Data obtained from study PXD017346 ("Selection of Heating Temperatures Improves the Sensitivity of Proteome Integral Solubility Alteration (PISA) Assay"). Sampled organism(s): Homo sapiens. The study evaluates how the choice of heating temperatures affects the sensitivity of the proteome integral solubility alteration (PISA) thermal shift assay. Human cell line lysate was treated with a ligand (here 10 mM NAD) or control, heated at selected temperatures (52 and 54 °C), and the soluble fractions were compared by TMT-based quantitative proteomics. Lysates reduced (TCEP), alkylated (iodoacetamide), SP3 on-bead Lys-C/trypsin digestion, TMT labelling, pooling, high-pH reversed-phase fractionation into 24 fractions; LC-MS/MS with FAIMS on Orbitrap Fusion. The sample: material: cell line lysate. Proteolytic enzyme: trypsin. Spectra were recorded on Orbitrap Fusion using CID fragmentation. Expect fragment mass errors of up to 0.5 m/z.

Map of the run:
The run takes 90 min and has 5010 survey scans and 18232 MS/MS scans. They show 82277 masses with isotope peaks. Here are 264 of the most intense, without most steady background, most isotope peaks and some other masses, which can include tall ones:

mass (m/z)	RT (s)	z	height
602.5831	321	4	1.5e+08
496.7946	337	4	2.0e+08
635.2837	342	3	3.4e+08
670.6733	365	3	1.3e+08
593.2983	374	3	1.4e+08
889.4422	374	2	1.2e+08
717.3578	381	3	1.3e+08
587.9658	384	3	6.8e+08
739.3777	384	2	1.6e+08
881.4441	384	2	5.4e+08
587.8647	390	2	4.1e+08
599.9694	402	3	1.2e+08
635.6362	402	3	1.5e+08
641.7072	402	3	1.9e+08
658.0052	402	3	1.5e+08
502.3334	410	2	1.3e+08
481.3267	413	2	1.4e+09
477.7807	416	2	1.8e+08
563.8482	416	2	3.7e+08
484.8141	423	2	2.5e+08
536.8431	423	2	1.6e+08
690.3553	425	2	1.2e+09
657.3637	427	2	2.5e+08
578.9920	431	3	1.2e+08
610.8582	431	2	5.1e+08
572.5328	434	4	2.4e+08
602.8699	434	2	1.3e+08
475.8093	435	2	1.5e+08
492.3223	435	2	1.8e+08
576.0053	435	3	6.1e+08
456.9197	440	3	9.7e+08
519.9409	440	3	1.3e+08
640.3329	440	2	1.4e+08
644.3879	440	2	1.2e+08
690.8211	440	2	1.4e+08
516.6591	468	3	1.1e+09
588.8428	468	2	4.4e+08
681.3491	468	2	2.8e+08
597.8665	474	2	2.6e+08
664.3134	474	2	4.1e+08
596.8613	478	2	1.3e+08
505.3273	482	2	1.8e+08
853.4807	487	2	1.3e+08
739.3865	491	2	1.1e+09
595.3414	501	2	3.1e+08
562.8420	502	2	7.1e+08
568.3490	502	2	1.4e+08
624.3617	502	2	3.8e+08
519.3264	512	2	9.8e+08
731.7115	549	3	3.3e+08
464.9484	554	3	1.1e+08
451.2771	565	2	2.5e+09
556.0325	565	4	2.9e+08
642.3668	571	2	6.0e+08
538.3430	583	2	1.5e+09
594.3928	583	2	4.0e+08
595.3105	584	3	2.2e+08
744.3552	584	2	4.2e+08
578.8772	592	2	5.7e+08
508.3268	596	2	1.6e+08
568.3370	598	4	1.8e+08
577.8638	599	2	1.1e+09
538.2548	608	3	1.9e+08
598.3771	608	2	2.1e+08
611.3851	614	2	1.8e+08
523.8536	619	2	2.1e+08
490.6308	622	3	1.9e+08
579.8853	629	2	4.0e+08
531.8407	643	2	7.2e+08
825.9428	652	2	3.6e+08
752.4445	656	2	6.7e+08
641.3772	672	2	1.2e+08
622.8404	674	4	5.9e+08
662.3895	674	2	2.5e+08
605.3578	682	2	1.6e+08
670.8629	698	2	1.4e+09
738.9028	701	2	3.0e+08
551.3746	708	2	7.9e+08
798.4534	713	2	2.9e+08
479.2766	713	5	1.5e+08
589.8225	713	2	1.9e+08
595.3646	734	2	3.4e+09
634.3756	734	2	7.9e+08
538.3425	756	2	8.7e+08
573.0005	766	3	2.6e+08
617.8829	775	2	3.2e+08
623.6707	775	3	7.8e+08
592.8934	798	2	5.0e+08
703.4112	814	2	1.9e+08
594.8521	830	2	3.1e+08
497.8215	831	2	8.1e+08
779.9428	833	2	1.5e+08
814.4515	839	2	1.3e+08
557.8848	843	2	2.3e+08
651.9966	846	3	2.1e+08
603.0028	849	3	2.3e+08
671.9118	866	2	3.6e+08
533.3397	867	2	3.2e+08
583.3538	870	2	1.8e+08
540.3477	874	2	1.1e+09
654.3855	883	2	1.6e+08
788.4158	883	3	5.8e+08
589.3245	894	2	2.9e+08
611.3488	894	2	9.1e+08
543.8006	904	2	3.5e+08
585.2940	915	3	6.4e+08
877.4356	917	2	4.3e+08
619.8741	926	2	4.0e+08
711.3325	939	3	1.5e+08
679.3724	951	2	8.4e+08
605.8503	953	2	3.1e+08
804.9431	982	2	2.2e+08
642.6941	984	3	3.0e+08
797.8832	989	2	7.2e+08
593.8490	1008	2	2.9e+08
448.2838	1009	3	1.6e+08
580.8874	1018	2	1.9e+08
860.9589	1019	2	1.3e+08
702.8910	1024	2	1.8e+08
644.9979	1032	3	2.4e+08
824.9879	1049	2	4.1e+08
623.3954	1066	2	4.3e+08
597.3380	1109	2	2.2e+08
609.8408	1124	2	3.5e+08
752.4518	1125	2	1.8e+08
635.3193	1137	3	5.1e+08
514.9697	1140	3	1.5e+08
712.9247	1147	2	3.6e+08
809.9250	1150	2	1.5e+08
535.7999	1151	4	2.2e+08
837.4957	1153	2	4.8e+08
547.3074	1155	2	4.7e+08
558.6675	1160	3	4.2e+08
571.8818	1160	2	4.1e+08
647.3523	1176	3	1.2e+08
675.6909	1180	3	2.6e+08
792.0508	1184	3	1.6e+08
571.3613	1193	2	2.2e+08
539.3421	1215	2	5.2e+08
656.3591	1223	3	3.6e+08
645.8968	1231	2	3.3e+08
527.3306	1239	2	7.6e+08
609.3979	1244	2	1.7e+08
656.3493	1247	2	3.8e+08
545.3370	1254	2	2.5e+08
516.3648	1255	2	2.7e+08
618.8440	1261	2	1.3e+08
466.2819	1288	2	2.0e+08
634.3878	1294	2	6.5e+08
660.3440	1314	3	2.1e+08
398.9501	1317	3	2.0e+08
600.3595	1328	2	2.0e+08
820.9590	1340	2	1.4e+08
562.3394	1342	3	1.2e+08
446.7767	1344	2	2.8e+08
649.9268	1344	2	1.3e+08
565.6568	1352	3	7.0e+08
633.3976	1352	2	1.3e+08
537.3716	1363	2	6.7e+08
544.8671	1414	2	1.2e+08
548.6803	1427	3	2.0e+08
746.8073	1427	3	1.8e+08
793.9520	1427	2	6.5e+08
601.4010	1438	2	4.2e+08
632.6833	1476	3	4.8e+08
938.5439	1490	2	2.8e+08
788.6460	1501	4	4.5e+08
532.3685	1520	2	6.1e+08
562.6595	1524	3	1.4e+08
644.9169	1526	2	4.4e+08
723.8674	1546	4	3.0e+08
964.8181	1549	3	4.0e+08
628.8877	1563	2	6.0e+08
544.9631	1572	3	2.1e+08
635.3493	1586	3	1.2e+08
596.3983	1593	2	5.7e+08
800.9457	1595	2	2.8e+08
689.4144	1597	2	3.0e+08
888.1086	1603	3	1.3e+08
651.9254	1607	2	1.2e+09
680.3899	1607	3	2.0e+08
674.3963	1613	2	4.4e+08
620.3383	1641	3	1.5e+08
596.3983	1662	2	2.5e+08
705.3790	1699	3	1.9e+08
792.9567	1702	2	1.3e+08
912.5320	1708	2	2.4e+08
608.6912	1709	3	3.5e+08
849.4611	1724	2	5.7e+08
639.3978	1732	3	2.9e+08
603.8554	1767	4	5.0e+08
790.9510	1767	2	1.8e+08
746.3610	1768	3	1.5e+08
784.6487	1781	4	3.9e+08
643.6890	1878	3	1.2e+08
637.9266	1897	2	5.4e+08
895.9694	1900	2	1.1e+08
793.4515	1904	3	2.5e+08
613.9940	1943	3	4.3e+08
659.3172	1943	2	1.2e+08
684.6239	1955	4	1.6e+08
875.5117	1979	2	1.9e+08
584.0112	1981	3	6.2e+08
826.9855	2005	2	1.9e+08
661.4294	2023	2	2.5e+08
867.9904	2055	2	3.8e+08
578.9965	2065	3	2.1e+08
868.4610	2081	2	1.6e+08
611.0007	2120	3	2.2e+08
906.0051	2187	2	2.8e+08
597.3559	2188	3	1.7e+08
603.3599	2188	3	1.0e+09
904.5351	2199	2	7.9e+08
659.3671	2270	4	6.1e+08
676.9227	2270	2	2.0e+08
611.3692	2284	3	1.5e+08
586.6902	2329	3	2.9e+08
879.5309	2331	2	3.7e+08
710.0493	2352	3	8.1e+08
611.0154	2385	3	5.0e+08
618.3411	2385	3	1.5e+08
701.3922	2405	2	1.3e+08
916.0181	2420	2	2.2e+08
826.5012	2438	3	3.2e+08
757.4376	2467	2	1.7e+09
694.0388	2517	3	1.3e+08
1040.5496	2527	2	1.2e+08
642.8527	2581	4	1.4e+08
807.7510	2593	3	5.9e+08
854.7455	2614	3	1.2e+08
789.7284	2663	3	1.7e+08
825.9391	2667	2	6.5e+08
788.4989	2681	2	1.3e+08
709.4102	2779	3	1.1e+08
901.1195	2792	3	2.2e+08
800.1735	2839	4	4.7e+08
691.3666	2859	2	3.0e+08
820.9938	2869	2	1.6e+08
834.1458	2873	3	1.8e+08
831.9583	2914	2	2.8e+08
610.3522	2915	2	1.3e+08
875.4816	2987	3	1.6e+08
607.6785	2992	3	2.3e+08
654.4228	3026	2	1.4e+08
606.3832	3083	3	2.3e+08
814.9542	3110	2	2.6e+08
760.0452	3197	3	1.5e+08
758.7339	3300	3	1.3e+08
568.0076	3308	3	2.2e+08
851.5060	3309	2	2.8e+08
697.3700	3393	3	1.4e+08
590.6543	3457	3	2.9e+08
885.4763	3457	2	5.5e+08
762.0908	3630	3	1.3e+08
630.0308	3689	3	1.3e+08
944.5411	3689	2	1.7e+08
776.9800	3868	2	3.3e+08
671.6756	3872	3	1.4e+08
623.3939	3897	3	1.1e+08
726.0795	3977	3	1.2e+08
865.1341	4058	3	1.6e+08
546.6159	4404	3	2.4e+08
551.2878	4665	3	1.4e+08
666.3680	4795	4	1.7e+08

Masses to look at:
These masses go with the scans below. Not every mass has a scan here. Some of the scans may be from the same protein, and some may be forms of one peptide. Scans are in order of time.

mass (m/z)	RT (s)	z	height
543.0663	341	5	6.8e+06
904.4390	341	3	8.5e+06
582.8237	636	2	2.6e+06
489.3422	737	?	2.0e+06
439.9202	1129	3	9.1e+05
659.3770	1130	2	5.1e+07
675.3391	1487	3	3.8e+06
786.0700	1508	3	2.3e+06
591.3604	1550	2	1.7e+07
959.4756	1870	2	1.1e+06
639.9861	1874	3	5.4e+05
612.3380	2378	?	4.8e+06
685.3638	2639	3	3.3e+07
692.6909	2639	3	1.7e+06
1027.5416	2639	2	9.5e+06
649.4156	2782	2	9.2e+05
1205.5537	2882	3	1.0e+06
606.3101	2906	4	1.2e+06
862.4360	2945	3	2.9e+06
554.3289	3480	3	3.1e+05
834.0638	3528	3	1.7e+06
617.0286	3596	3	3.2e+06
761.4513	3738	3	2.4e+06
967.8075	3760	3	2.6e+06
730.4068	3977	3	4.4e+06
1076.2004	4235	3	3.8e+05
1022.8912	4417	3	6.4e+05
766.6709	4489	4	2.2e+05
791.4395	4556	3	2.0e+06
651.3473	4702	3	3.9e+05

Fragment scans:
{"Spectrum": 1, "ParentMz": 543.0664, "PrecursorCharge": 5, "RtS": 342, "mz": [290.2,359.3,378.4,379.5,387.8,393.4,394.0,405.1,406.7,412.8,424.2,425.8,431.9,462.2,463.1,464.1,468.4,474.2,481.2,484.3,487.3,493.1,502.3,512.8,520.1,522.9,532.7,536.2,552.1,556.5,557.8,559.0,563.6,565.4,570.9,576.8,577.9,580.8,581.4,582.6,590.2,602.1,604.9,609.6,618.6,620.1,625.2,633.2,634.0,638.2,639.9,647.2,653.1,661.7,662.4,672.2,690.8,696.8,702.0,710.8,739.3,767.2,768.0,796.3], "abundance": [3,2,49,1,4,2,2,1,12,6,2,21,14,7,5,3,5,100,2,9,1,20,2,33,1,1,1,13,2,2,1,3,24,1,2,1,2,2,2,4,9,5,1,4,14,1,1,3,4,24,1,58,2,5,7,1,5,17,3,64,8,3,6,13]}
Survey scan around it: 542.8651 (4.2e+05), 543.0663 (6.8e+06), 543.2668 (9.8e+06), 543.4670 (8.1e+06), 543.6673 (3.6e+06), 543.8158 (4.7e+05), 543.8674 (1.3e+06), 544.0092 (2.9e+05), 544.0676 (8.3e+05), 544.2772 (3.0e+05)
Candidate: (tmt)-APK(tmt)PDGPGGGPGGSHMGGNYGDDR
Certainty: 0.99
Marked peaks:
y2	290.2
b3++	378.4
y4	462.2
y14+++	474.2
b5++	484.3
y15+++ or y9++	493.1
b6++	512.8
y18+++	563.6
b8++	590.2
b9++	618.6
y12++	633.2
b10++ or y21-H2O+++	647.2
y14++	710.8
y6	739.3
y7 or b14++	796.3

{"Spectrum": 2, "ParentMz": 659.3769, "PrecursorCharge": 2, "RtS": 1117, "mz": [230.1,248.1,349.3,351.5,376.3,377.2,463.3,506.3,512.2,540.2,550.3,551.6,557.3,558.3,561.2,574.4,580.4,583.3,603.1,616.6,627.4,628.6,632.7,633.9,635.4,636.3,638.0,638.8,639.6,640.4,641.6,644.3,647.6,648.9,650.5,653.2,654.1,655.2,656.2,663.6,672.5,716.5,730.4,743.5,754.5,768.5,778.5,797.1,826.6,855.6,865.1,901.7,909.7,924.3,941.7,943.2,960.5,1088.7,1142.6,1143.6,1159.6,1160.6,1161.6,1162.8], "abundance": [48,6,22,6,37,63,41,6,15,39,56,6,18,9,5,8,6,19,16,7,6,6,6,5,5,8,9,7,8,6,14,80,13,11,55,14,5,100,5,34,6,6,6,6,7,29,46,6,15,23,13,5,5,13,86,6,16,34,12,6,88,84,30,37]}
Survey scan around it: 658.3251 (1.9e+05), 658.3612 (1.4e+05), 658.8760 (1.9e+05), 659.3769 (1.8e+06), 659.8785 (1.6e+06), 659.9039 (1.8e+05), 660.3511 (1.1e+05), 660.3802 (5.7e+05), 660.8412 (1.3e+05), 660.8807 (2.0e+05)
Candidate: (tmt)-FYDLSSK(tmt)
Certainty: 0.99
Marked peaks:
a1	349.3
y1	376.3
b1	377.2
y2	463.3
a2	512.2
b2	540.2
y3	550.3
a3	627.4
parent-H2O++	650.5
b3	655.2
b3 13C	656.2
y4	663.6
b4	768.5
y5	778.5
b5	855.6
b6-H2O or y6-NH3	924.3
y6	941.7

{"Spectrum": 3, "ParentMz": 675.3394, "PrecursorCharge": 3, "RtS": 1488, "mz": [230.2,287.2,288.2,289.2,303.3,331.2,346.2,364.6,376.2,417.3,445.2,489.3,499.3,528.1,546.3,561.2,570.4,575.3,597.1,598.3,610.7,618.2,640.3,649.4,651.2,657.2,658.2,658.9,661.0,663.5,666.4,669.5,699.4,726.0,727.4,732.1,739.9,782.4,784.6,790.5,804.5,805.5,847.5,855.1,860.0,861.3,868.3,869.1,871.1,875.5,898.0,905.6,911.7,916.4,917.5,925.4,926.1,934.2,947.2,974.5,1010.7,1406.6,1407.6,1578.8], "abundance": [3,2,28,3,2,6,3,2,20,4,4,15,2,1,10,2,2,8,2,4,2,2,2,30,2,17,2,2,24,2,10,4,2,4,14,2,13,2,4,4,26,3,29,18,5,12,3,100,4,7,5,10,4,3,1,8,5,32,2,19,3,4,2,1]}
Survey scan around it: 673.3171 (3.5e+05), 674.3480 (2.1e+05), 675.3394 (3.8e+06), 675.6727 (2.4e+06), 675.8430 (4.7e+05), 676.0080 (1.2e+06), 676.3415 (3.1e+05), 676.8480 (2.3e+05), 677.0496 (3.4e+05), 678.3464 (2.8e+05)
Candidate: (tmt)-TPAVEGLTEAEEEELR + a sodium ion in place of a proton (+21.982 Da) (site open)
Certainty: 0.90
Marked peaks:
y2	288.2
a1	303.3
b1	331.2
y3	417.3
b3	499.3
y4	546.3
b9++	575.3
b4	598.3
y11++	649.4
y5-H2O	657.2
y5-H2O 13C	658.2
b11-H2O++	666.4
parent-H2O+++	669.5
a5	699.4
b5	727.4
b12++	739.9
b6	784.6
y6 or b13++	804.5
y15++	847.5
b14-H2O++	860.0
b14++	869.1
y7	875.5
b15++	925.4

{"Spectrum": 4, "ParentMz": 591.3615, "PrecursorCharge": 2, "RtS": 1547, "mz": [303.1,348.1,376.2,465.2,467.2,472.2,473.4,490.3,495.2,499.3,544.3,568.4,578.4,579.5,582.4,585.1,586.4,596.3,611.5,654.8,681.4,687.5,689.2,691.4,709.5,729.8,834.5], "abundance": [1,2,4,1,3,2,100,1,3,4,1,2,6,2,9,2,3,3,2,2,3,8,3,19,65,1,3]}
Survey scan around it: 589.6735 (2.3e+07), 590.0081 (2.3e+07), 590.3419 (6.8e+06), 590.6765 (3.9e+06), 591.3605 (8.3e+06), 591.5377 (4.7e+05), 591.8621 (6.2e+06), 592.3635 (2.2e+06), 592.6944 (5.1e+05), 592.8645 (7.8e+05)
Candidate: IAYFTLPK(tmt)
Certainty: 0.99
Marked peaks:
y1	376.2
a4	467.2
y2	473.4
b4	495.2
y6++	499.3
b5-H2O	578.4
b5-H2O 13C	579.5
parent-H2O++	582.4
y3	586.4
b5	596.3
a6	681.4
y4	687.5
b6-H2O	691.4
b6	709.5
y5	834.5

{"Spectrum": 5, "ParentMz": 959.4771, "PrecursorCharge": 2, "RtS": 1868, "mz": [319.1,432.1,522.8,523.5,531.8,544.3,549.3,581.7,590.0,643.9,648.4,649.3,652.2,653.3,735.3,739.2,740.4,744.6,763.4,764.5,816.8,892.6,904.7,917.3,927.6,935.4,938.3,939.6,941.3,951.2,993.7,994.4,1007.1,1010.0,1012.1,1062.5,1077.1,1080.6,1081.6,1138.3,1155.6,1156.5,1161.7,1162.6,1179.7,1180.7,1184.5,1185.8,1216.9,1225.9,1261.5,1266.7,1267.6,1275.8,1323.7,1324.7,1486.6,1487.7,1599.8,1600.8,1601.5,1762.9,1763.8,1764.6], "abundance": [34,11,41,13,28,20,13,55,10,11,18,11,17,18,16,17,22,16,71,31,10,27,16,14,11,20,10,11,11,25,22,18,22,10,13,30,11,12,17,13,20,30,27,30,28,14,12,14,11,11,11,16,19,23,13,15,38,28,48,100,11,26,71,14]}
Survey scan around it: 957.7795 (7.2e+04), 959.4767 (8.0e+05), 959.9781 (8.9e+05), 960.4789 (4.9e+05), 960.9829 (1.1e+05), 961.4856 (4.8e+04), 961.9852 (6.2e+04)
Candidate: (tmt)-TFAVDETSVSGYIYH
Certainty: 0.99
Marked peaks:
y2	319.1
y3	432.1
b3	549.3
b4	648.4
y5	652.2
b5	763.4
b5 13C	764.5
b8-H2O	1062.5
b8	1080.6
y10	1155.6
b9-H2O	1161.7
b9	1179.7
b9 13C	1180.7
b10	1266.7
b11	1323.7
b12	1486.6
b12 13C	1487.7
b13	1599.8
b14	1762.9

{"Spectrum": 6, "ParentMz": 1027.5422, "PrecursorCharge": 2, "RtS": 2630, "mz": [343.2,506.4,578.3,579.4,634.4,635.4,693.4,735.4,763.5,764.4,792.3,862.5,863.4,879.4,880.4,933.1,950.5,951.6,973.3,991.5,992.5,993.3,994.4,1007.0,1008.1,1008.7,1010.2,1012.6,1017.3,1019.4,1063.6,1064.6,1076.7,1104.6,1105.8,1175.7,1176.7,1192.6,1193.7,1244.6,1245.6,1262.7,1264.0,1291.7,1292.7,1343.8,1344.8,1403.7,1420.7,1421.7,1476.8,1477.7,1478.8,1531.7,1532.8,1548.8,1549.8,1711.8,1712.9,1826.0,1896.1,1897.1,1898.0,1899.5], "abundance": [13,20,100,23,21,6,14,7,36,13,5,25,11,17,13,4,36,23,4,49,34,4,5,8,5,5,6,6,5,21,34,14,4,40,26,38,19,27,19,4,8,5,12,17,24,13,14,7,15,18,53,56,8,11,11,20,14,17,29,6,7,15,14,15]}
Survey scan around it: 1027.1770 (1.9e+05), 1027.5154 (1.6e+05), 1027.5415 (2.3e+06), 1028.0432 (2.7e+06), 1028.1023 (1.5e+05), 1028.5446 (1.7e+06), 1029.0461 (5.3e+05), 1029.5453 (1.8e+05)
Candidate: (tmt)-LYQEVEIASVDAFQGR
Certainty: 0.99
Marked peaks:
b1 or y3-NH3	343.2
b2	506.4
y5	578.3
y5 13C	579.4
b3	634.4
b3 13C	635.4
y6	693.4
a4	735.4
b4	763.5
b4 13C	764.4
y7	792.3
b5	862.5
b5 13C	863.4
y8	879.4
y9	950.5
y9 13C	951.6
b6	991.5
b6 13C	992.5
parent-NH3++	1019.4
y10	1063.6
y10 13C	1064.6
a7	1076.7
b7	1104.6
b8	1175.7
b8 13C	1176.7
y11	1192.6
y11 13C	1193.7
b9-H2O	1244.6
b9-NH3	1245.6
b9	1262.7
y12	1291.7
b10-H2O	1343.8
b10-NH3	1344.8
y13-NH3	1403.7
y13	1420.7
b11	1476.8
b11 13C	1477.7
y14-NH3	1531.7
y14-NH3 13C	1532.8
y14	1548.8
y14 13C	1549.8
y15	1711.8

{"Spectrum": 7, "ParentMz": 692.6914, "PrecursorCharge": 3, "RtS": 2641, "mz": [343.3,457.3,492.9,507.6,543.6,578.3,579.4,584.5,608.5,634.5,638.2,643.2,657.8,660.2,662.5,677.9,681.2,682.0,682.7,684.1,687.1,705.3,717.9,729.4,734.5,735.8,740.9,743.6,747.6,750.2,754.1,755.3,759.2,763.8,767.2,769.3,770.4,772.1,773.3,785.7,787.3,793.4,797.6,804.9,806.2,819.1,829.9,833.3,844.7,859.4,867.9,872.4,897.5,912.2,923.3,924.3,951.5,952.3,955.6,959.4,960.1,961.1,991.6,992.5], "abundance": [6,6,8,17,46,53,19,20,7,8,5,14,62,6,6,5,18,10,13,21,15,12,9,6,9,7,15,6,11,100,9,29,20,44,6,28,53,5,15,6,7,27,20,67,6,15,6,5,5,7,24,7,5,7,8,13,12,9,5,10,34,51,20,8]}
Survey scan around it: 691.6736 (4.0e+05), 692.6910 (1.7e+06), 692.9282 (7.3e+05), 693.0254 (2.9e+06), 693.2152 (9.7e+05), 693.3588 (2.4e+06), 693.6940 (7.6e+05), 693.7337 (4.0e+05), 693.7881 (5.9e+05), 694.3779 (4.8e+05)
Candidate: no reliable match

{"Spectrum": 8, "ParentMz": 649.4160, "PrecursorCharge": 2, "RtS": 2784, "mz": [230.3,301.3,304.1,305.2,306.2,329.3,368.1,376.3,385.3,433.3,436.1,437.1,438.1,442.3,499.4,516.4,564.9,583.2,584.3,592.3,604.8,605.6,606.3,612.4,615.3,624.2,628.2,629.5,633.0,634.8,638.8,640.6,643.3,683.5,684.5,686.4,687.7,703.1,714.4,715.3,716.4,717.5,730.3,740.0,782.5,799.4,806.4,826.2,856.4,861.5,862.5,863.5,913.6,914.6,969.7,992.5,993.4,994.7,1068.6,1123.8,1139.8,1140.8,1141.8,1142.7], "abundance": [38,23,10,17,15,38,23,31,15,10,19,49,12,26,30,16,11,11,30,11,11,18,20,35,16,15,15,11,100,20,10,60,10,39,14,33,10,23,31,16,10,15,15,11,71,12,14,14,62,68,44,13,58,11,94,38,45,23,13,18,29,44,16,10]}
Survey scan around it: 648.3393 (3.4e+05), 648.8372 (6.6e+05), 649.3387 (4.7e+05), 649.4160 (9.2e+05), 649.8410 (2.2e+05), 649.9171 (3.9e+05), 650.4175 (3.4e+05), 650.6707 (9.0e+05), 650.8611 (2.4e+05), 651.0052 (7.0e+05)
Candidate: (tmt)-VLGLAVMPLR
Certainty: 0.99
Marked peaks:
a1	301.3
b1	329.3
y3	385.3
b2	442.3
b3	499.4
y4	516.4
b4	612.4
y5	615.3
parent-H2O++	640.6
b5	683.5
b5 13C	684.5
y6	686.4
b6	782.5
y7	799.4
y8	856.4
b7	913.6
b7 13C	914.6
y9	969.7
b9	1123.8

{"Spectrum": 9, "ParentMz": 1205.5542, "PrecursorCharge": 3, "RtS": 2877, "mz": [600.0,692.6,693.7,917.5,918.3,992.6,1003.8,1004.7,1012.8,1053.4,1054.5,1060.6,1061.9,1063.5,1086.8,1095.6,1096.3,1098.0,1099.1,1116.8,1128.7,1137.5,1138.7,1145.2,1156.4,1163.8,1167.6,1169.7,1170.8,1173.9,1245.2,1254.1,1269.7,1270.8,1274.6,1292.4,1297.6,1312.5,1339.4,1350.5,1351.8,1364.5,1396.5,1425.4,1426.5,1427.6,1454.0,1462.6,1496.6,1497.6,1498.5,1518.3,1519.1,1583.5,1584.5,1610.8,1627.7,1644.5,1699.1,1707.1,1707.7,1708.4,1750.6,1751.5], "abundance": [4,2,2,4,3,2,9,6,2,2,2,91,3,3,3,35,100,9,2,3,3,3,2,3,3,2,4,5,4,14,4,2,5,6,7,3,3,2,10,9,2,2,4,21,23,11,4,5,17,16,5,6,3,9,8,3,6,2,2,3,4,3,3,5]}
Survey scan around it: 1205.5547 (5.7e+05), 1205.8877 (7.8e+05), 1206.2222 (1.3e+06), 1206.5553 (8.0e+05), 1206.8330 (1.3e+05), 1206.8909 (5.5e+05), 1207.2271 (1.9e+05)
Candidate: (tmt)-VDTFPQPLAAPQC(cam)HTLLAPEMEDNEMSC(cam)SP
Certainty: 0.90
Marked peaks:
b6	917.5
b6 13C	918.3
b16++	1003.8
b17++	1060.6
b18++	1095.6
y20++	1173.9
b10	1269.7
y12	1425.4
y12 13C	1426.5
y13	1496.6
y13 13C	1497.6
b26++	1583.5

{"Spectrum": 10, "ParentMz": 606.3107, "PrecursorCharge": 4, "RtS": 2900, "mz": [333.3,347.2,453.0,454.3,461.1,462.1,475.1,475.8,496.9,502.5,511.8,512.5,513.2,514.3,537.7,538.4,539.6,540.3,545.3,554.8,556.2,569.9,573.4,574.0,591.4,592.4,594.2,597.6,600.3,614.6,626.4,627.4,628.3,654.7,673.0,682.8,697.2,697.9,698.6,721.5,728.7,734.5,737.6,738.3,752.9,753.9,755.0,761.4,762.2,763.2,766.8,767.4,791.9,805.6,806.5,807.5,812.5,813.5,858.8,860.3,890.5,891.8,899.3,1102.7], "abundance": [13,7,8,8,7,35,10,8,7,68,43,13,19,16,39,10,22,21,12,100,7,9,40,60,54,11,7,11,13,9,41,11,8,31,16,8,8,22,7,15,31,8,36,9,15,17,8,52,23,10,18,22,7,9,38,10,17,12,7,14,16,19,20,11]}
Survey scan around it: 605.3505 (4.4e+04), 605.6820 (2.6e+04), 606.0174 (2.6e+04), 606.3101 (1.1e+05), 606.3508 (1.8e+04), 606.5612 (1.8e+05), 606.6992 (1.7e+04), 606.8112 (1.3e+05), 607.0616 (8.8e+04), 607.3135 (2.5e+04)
Candidate: (tmt)-VAILWHEMWHEGLEEASR
Certainty: 0.99
Marked peaks:
y4	462.1
b6++	475.8
b10+++	511.8
b3	513.2
y13+++	537.7
b11+++	554.8
y5	591.4
y5 13C	592.4
b4	626.4
b4 13C	627.4
y11++	673.0
y12++	737.6
y7	761.4
y7 13C	762.2
b10++	766.8
b5	812.5
b5 13C	813.5
y8 or y14-NH3++	890.5
y14++	899.3

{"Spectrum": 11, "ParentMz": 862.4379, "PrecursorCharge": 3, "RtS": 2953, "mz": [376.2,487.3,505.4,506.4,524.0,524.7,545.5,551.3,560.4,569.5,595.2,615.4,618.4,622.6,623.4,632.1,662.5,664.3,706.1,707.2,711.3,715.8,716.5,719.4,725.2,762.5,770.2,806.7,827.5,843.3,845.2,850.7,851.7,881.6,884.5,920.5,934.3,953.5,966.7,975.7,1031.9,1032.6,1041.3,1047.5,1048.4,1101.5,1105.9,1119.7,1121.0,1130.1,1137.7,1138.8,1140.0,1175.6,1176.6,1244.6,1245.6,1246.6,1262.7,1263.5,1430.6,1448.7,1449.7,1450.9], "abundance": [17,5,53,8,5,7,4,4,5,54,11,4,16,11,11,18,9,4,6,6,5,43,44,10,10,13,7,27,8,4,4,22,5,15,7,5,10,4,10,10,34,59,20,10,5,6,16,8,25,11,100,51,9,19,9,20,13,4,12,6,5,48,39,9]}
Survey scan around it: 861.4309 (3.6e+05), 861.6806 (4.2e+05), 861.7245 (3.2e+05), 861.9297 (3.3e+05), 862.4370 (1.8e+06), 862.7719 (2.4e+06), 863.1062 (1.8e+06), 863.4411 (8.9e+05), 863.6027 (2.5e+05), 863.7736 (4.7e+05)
Candidate: (tmt)-FASEYGYQSWPSFSTLEK(tmt)
Certainty: 0.99
Marked peaks:
y1	376.2
y2-H2O	487.3
y2	505.4
y2 13C	506.4
y8++	569.5
y3	618.4
b9++	632.1
y9++	662.5
b4	664.3
y10++	706.1
b10-H2O++	715.8
y4	719.4
b10++	725.2
y11++	770.2
b5	827.5
b13-H2O++	881.6
b6	884.5
b14++	934.3
b15-H2O++	975.7
b16-H2O++	1031.9
b16++	1041.3
b7	1047.5
b7 13C	1048.4
b17++	1105.9
y8-H2O	1119.7
y8	1137.7
y8 13C	1138.8
b8	1175.6
b8 13C	1176.6
b9-H2O	1244.6
b9-H2O 13C	1245.6
b9	1262.7
b9 13C	1263.5
b10-H2O	1430.6
b10	1448.7
b10 13C	1449.7

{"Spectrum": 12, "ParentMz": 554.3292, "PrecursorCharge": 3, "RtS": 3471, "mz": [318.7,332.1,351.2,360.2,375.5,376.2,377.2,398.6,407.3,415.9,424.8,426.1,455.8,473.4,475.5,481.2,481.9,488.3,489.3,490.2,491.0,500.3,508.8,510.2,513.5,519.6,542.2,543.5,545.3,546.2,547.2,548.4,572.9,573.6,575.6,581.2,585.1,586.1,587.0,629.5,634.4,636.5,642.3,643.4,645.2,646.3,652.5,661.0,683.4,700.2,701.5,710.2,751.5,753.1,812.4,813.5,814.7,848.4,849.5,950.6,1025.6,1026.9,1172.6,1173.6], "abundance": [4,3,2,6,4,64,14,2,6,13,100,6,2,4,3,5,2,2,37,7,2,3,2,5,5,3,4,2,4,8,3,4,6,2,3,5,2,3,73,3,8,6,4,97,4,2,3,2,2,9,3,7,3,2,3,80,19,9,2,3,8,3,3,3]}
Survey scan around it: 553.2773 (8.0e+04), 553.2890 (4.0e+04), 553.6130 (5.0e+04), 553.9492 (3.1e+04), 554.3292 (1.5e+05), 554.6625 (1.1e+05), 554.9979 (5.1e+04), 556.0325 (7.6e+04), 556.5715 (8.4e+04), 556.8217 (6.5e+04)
Candidate: (tmt)-PPFELPDFIK(tmt)
Certainty: 0.99
Marked peaks:
y1	376.2
y1 13C	377.2
y5-H2O++	415.9
y5++	424.8
y2	489.3
y2 13C	490.2
y7++	546.2
b8++	587.0
b9-H2O++	634.4
y3	636.5
b9++	643.4
b4	700.2
y4	751.5
b5	813.5
b5 13C	814.7
y5	848.4
y5 13C	849.5
b7	1025.6
b8	1172.6

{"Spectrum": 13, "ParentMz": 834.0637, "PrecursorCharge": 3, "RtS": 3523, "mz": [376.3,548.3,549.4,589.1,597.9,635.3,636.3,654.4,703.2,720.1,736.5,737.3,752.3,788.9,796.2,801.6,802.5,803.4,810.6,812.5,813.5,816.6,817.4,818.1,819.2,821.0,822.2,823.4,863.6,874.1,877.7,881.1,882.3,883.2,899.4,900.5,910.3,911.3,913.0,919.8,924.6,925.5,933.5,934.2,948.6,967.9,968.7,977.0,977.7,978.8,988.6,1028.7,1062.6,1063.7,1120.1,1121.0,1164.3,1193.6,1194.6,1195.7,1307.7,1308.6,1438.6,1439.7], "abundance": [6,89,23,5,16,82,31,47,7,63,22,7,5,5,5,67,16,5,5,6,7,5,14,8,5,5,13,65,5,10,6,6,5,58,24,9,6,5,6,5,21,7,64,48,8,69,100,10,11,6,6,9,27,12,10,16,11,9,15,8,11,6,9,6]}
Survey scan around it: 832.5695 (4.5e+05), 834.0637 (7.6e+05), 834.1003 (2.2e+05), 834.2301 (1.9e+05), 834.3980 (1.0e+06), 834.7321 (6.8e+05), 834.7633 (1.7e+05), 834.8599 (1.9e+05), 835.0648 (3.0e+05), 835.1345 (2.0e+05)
Candidate: (tmt)-DMLNSSAMDIMYYTSPLYR
Certainty: 0.99
Marked peaks:
y4	548.3
y4 13C	549.4
y5	635.3
y5 13C	636.3
b11++	720.1
y6	736.5
y6 13C	737.3
b12++	801.6
y13++	812.5
b13-H2O++	874.1
b13++	883.2
y7 or y15++	899.4
b14-H2O++	924.6
b14++	933.5
b7	948.6
b15-H2O++	967.9
b15++	977.0
y8	1062.6
y8 13C	1063.7
y9	1193.6
b9	1194.6
b9 13C	1195.7
b10	1307.7
b10 13C	1308.6
b11	1438.6
b11 13C	1439.7

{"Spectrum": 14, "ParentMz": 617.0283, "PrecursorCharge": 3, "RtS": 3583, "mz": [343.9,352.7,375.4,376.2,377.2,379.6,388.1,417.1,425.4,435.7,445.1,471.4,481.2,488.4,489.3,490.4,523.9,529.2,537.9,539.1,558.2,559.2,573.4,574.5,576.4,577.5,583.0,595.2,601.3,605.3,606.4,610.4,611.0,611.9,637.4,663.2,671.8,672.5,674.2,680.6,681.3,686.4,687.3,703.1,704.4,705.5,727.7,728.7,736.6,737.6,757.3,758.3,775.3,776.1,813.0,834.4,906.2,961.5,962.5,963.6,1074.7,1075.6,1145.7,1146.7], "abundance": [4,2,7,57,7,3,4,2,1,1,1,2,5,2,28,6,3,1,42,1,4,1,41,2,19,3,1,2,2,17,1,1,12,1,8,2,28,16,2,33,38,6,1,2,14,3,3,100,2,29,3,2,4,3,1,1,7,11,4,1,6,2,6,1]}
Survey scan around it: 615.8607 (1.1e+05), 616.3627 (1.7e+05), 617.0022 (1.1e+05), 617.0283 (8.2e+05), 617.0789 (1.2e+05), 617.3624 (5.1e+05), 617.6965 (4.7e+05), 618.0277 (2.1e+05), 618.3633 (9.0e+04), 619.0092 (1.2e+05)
Candidate: (tmt)-LVMMEQIAQSLK(tmt)
Certainty: 0.99
Marked peaks:
y1	376.2
y1 13C	377.2
b6++	481.2
y2	489.3
y2 13C	490.4
b7++	537.9
y3	576.4
y3 13C	577.5
parent-H2O+++	611.0
b9++	637.4
b10-H2O++	671.8
b10++	681.3
y4 or b4	704.4
b11-H2O++	728.7
b11++	737.6
b6	961.5
b6 13C	962.5
b7	1074.7
b7 13C	1075.6

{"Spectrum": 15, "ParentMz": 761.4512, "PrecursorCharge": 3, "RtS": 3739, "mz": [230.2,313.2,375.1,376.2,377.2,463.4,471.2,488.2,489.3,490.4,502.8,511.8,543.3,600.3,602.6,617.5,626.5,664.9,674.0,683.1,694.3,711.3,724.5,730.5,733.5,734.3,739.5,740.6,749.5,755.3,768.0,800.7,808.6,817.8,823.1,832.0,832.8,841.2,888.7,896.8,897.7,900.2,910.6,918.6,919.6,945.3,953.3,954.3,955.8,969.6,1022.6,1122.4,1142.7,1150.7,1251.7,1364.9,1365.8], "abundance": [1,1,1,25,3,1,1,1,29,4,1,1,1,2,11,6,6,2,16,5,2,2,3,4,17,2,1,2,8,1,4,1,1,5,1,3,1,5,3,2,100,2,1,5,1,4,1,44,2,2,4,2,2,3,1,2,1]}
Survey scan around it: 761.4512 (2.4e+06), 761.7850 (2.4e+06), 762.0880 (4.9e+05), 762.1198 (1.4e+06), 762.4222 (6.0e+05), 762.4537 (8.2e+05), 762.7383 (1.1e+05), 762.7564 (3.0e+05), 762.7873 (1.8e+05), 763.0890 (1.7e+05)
Candidate: (tmt)-TYTVNTLQTLTSQLLK(tmt)
Certainty: 0.99
Marked peaks:
y1	376.2
y1 13C	377.2
y2	489.3
y2 13C	490.4
y3	602.6
b9-H2O++	617.5
b9++	626.5
b10-H2O++	674.0
b10++	683.1
b11-H2O++	724.5
y4	730.5
b11++	733.5
b12-H2O++	768.0
y5	817.8
b13-H2O++	832.0
b13++	841.2
b14-H2O++	888.7
b14++	897.7
y6	918.6
y6 13C	919.6
b15-H2O++	945.3
b15++	954.3
b7	1022.6
b8	1150.7
b10	1364.9
b10 13C	1365.8

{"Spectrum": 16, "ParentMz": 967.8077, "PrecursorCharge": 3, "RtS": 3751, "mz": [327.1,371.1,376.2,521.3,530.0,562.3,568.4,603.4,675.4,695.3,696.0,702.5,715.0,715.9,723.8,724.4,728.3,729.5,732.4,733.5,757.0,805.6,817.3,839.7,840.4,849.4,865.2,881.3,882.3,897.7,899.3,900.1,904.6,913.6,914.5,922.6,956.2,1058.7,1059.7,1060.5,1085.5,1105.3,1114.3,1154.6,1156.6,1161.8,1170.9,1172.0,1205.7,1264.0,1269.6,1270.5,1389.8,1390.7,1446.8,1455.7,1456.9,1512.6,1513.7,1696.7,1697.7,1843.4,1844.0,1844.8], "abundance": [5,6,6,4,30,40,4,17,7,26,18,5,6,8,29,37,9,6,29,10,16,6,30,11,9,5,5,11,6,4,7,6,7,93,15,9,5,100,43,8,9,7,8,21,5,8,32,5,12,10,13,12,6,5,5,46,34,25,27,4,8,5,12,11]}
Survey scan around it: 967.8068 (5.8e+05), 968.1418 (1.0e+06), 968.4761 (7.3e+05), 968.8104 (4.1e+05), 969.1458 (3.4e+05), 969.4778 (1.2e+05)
Candidate: (tmt)-EQC(cam)SFSWDWGPSFPTQGIWK(tmt)
Certainty: 0.99
Marked peaks:
y1	376.2
y7++	530.0
y2	562.3
y8++	603.4
y3	675.4
y10++	695.3
y11-H2O++	715.0
y11++	723.8
b9++	728.3
y4	732.4
y4 13C	733.5
b10++	757.0
b11++	805.6
y12++	817.3
b5	881.3
b5 13C	882.3
b13-H2O++	913.6
b13++	922.6
y7	1058.7
y7 13C	1059.7
b16++	1085.5
b17++	1114.3
b7	1154.6
b18-H2O++	1161.8
b18++	1170.9
y8	1205.7
b19++ or y19-NH3++	1264.0
b8	1269.6
b8 13C	1270.5
y10	1389.8
y10 13C	1390.7
y11	1446.8
b9	1455.7
b10	1512.6
b10 13C	1513.7
b12	1696.7

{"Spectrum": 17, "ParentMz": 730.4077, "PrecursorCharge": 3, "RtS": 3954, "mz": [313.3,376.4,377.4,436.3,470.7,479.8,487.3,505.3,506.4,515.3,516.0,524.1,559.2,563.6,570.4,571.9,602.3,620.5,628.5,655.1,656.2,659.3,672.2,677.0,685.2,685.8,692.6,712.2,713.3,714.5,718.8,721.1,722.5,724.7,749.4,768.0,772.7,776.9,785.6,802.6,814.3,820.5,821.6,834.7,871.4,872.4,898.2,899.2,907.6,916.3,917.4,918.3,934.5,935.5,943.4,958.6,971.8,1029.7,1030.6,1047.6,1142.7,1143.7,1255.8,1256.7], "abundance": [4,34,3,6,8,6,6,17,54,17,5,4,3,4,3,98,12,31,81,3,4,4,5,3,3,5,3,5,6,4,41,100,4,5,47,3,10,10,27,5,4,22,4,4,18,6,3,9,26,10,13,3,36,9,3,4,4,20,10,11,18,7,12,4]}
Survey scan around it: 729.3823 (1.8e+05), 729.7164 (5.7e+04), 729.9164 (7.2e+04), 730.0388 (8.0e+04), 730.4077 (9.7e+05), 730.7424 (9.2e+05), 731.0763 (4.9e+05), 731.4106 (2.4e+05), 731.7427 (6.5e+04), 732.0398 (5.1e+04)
Candidate: (tmt)-TVNDIVSALLNAEDEK(tmt)
Certainty: 0.99
Marked peaks:
y1	376.4
y1 13C	377.4
y2-H2O	487.3
y2	505.3
b8-H2O++	506.4
b8++	515.3
b9++	571.9
y3-H2O	602.3
y3	620.5
b10++	628.5
b4	659.3
b12++	721.1
y4	749.4
b13++	785.6
y5-H2O	802.6
y5	820.5
y5 13C	821.6
b15++	907.6
y6-NH3	917.4
y6-NH3 13C	918.3
y6	934.5
y6 13C	935.5
b7	958.6
b8	1029.7
y7	1047.6
b9	1142.7
b10	1255.8
b10 13C	1256.7

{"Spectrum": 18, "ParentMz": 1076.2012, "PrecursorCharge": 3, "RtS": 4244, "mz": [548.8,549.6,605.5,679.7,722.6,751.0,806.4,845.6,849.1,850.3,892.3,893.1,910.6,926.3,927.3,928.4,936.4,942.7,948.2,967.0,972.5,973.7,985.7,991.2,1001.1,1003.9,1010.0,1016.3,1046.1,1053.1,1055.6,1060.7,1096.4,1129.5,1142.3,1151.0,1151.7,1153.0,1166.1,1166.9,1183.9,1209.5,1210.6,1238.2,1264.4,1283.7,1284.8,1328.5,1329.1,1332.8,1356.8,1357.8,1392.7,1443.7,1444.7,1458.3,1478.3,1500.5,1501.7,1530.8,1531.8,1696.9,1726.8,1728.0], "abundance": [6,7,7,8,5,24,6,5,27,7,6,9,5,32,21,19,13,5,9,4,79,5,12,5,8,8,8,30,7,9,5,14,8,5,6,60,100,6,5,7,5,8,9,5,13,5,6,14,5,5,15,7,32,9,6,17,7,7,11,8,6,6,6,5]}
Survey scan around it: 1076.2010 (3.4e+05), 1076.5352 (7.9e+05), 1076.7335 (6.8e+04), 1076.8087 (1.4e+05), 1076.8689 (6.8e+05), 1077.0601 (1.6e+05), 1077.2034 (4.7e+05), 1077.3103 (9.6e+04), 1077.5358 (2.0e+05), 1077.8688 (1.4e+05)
Candidate: (tmt)-VSYPLC(cam)FIFSSPVGC(cam)K(tmt)PEQQMMY
Certainty: 0.99
Marked peaks:
y10++	751.0
y12++	849.1
y7	926.3
y7 13C	927.3
y14++	936.4
b15++	972.5
b7	1096.4
b16++	1151.0
b8	1209.5
y18-H2O++	1210.6
b18++	1264.4
y8	1283.7
b19++	1328.5
b9	1356.8
b9 13C	1357.8
b20++	1392.7
y9 or b10	1443.7
y10	1500.5
b11	1530.8
b11 13C	1531.8
y12	1696.9
b13	1726.8
b13 13C	1728.0

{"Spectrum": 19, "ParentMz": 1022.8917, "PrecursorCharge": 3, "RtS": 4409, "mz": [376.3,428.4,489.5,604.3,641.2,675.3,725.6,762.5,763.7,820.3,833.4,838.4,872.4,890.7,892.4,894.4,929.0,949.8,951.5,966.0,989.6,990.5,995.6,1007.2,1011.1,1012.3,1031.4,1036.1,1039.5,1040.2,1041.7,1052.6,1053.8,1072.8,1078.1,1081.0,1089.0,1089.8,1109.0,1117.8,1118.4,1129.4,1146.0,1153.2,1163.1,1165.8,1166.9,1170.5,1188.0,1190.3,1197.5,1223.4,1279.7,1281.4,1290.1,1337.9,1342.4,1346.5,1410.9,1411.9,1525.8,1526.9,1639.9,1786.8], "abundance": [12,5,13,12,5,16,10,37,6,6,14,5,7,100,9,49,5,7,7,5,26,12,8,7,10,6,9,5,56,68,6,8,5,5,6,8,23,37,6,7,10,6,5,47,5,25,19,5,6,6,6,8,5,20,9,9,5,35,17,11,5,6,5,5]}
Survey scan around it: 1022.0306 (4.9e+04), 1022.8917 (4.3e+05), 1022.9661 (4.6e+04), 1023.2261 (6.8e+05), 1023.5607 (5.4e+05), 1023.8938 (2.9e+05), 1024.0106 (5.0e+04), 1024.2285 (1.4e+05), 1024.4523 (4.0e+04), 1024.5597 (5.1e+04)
Candidate: (tmt)-VVSPIIDVINMDNFQYVGASADLK(tmt)
Certainty: 0.99
Marked peaks:
y1	376.3
b2	428.4
y2	489.5
y3	604.3
y4	675.3
b5	725.6
y5	762.5
y6	833.4
y7-H2O	872.4
y7	890.7
y14++ or b14++	894.4
y15++	951.5
y8	989.6
y8 13C	990.5
b16++	1039.5
b8	1052.6
b17++	1089.0
b18++	1117.8
b19++	1153.2
b9	1165.8
b9 13C	1166.9
b21-H2O++	1223.4
b10	1279.7
b22++	1290.1
b23++	1346.5
b11	1410.9
b11 13C	1411.9
b12	1525.8
b12 13C	1526.9
b13	1639.9
b14	1786.8

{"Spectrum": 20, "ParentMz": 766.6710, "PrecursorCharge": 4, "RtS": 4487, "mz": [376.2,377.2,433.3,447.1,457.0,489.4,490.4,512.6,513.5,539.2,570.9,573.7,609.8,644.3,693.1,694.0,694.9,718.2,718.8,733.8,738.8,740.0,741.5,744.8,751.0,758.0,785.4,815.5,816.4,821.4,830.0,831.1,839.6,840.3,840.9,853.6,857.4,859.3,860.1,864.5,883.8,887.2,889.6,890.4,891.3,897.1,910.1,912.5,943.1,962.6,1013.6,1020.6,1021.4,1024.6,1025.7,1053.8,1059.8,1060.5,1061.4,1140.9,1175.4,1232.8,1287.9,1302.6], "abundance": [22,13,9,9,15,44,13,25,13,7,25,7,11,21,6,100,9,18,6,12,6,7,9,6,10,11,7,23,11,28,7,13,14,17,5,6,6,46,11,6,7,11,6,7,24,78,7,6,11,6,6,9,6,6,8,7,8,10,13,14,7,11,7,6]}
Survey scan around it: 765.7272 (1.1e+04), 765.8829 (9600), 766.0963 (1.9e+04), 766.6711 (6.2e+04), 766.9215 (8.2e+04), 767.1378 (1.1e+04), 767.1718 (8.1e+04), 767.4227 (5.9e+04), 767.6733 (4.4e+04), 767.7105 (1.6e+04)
Candidate: (tmt)-QLTLQVLDFVQDPC(cam)FAQGDGLIK(tmt)
Certainty: 0.90
Marked peaks:
y1	376.2
y2	489.4
y2 13C	490.4
b10++	694.0
y11++	718.2
b11++	758.0
b12++	815.5
y13++	839.6
b6	912.5
y15++	962.6
y8-NH3	1013.6
b7	1025.7

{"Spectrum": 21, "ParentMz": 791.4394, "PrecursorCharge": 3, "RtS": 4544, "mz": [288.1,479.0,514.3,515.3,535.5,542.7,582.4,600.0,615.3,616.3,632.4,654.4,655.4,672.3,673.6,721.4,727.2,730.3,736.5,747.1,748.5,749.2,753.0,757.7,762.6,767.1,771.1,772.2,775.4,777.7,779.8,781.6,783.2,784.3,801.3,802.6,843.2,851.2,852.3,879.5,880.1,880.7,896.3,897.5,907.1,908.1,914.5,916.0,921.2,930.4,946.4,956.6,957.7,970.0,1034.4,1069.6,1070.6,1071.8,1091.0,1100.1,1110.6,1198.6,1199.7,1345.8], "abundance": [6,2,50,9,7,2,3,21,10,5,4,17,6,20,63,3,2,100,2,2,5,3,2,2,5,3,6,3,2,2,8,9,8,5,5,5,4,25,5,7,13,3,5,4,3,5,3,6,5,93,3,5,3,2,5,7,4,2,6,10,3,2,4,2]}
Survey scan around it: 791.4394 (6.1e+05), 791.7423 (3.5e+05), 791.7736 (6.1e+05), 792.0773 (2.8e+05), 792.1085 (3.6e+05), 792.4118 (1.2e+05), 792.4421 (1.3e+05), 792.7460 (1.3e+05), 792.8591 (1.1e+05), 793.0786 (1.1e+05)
Candidate: (tmt)-LNSNNALIEFLLEGTPEIR
Certainty: 0.99
Marked peaks:
y2	288.1
y4 or y9++	514.3
b9++	600.0
y5	615.3
y5 13C	616.3
y6-H2O	654.4
y6	672.3
b10++	673.6
b11++	730.3
y7	801.3
b13++	851.2
b14++	879.5
y8	914.5
b15++	930.4
b7	956.6
b7 13C	957.7
b8	1069.6
b8 13C	1070.6
b9	1198.6
b10	1345.8

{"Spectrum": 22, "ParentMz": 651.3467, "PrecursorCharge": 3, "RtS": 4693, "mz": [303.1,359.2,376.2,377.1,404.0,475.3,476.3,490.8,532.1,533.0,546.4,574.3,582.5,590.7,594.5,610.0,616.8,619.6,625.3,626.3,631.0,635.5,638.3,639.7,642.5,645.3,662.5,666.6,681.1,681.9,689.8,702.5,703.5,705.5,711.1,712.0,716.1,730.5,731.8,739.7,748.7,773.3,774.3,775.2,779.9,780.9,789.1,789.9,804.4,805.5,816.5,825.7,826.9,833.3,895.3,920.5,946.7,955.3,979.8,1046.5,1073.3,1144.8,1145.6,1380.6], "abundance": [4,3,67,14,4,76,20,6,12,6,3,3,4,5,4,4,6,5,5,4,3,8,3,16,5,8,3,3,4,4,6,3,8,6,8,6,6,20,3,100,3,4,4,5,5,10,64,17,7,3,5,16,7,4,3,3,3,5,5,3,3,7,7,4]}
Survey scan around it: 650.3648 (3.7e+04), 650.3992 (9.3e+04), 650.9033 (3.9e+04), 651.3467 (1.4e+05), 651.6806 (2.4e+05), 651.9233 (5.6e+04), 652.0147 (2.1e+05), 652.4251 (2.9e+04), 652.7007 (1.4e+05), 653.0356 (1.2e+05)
Candidate: (ac)-METQLQSIFEEVVK(tmt)
Certainty: 0.99
Marked peaks:
b2	303.1
y1-NH3	359.2
y1	376.2
y1 13C	377.1
b3	404.0
y2	475.3
y2 13C	476.3
b4	532.1
b4 13C	533.0
y3	574.3
b10++	625.3
b5	645.3
b11++	689.8
y4	703.5
y10++	711.1
b12-H2O++	730.5
b12++	739.7
b6	773.3
y11++	775.2
b13++	789.1
y12++	825.7

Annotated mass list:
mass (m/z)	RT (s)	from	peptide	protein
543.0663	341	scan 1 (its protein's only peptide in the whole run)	(tmt)-APK(tmt)PDGPGGGPGGSHMGGNYGDDR	FUS (rests on one peptide)
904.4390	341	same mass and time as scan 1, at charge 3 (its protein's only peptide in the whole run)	(tmt)-APK(tmt)PDGPGGGPGGSHMGGNYGDDR	FUS (rests on one peptide)
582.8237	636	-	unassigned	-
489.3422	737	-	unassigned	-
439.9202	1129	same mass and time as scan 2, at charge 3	(tmt)-FYDLSSK(tmt)	PSMD13
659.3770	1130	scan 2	(tmt)-FYDLSSK(tmt)	PSMD13
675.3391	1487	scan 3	(tmt)-TPAVEGLTEAEEEELR with a sodium ion in place of a proton (+21.982 Da); the site is not settled	TPD52L2
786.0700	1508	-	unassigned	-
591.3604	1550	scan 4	IAYFTLPK(tmt)	UPF1
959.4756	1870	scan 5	(tmt)-TFAVDETSVSGYIYH	UPF1
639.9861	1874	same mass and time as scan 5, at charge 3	(tmt)-TFAVDETSVSGYIYH	UPF1
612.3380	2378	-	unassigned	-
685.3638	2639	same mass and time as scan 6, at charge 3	(tmt)-LYQEVEIASVDAFQGR	UPF1
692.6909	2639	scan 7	unassigned	-
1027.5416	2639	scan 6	(tmt)-LYQEVEIASVDAFQGR	UPF1
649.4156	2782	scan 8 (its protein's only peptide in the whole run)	(tmt)-VLGLAVMPLR	UNC13B (rests on one peptide)
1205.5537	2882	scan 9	(tmt)-VDTFPQPLAAPQC(cam)HTLLAPEMEDNEMSC(cam)SP	FTSJ1
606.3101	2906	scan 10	(tmt)-VAILWHEMWHEGLEEASR	MTOR
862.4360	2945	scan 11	(tmt)-FASEYGYQSWPSFSTLEK(tmt)	MANBA
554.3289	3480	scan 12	(tmt)-PPFELPDFIK(tmt)	SF3B2
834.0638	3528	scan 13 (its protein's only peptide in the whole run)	(tmt)-DMLNSSAMDIMYYTSPLYR	DDHD1 (rests on one peptide)
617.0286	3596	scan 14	(tmt)-LVMMEQIAQSLK(tmt)	COG3
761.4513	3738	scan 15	(tmt)-TYTVNTLQTLTSQLLK(tmt)	COG3
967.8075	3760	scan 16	(tmt)-EQC(cam)SFSWDWGPSFPTQGIWK(tmt)	MANBA
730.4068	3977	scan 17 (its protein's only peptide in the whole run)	(tmt)-TVNDIVSALLNAEDEK(tmt)	BIRC2 (rests on one peptide)
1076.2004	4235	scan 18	(tmt)-VSYPLC(cam)FIFSSPVGC(cam)K(tmt)PEQQMMY	GMFB (or a close relative)
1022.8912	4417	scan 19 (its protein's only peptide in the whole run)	(tmt)-VVSPIIDVINMDNFQYVGASADLK(tmt)	GALNT2 (rests on one peptide)
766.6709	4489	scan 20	(tmt)-QLTLQVLDFVQDPC(cam)FAQGDGLIK(tmt)	PSMD13
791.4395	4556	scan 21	(tmt)-LNSNNALIEFLLEGTPEIR	COG3
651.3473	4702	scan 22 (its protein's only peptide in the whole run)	(ac)-METQLQSIFEEVVK(tmt)	MED23 (rests on one peptide)

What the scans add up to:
- Scans 2 and 20: 2 peptides of 26S proteasome non-ATPase regulatory subunit 13 (PSMD13, Q9UNM6). These scans cover residues 36-58 and 155-161 of its 376 residues.
- Scans 4, 5 and 6: 3 peptides of Regulator of nonsense transcripts 1 (UPF1, Q92900). These scans cover residues 342-349, 440-454 and 828-843 of its 1129 residues.
- Scans 11 and 16: 2 peptides of Beta-mannosidase (MANBA, O00462). These scans cover residues 184-203 and 551-568 of its 879 residues.
- Scans 14, 15 and 21: 3 peptides of Conserved oligomeric Golgi complex subunit 3 (COG3, Q96JB2). These scans cover residues 265-280, 492-503 and 661-679 of its 828 residues.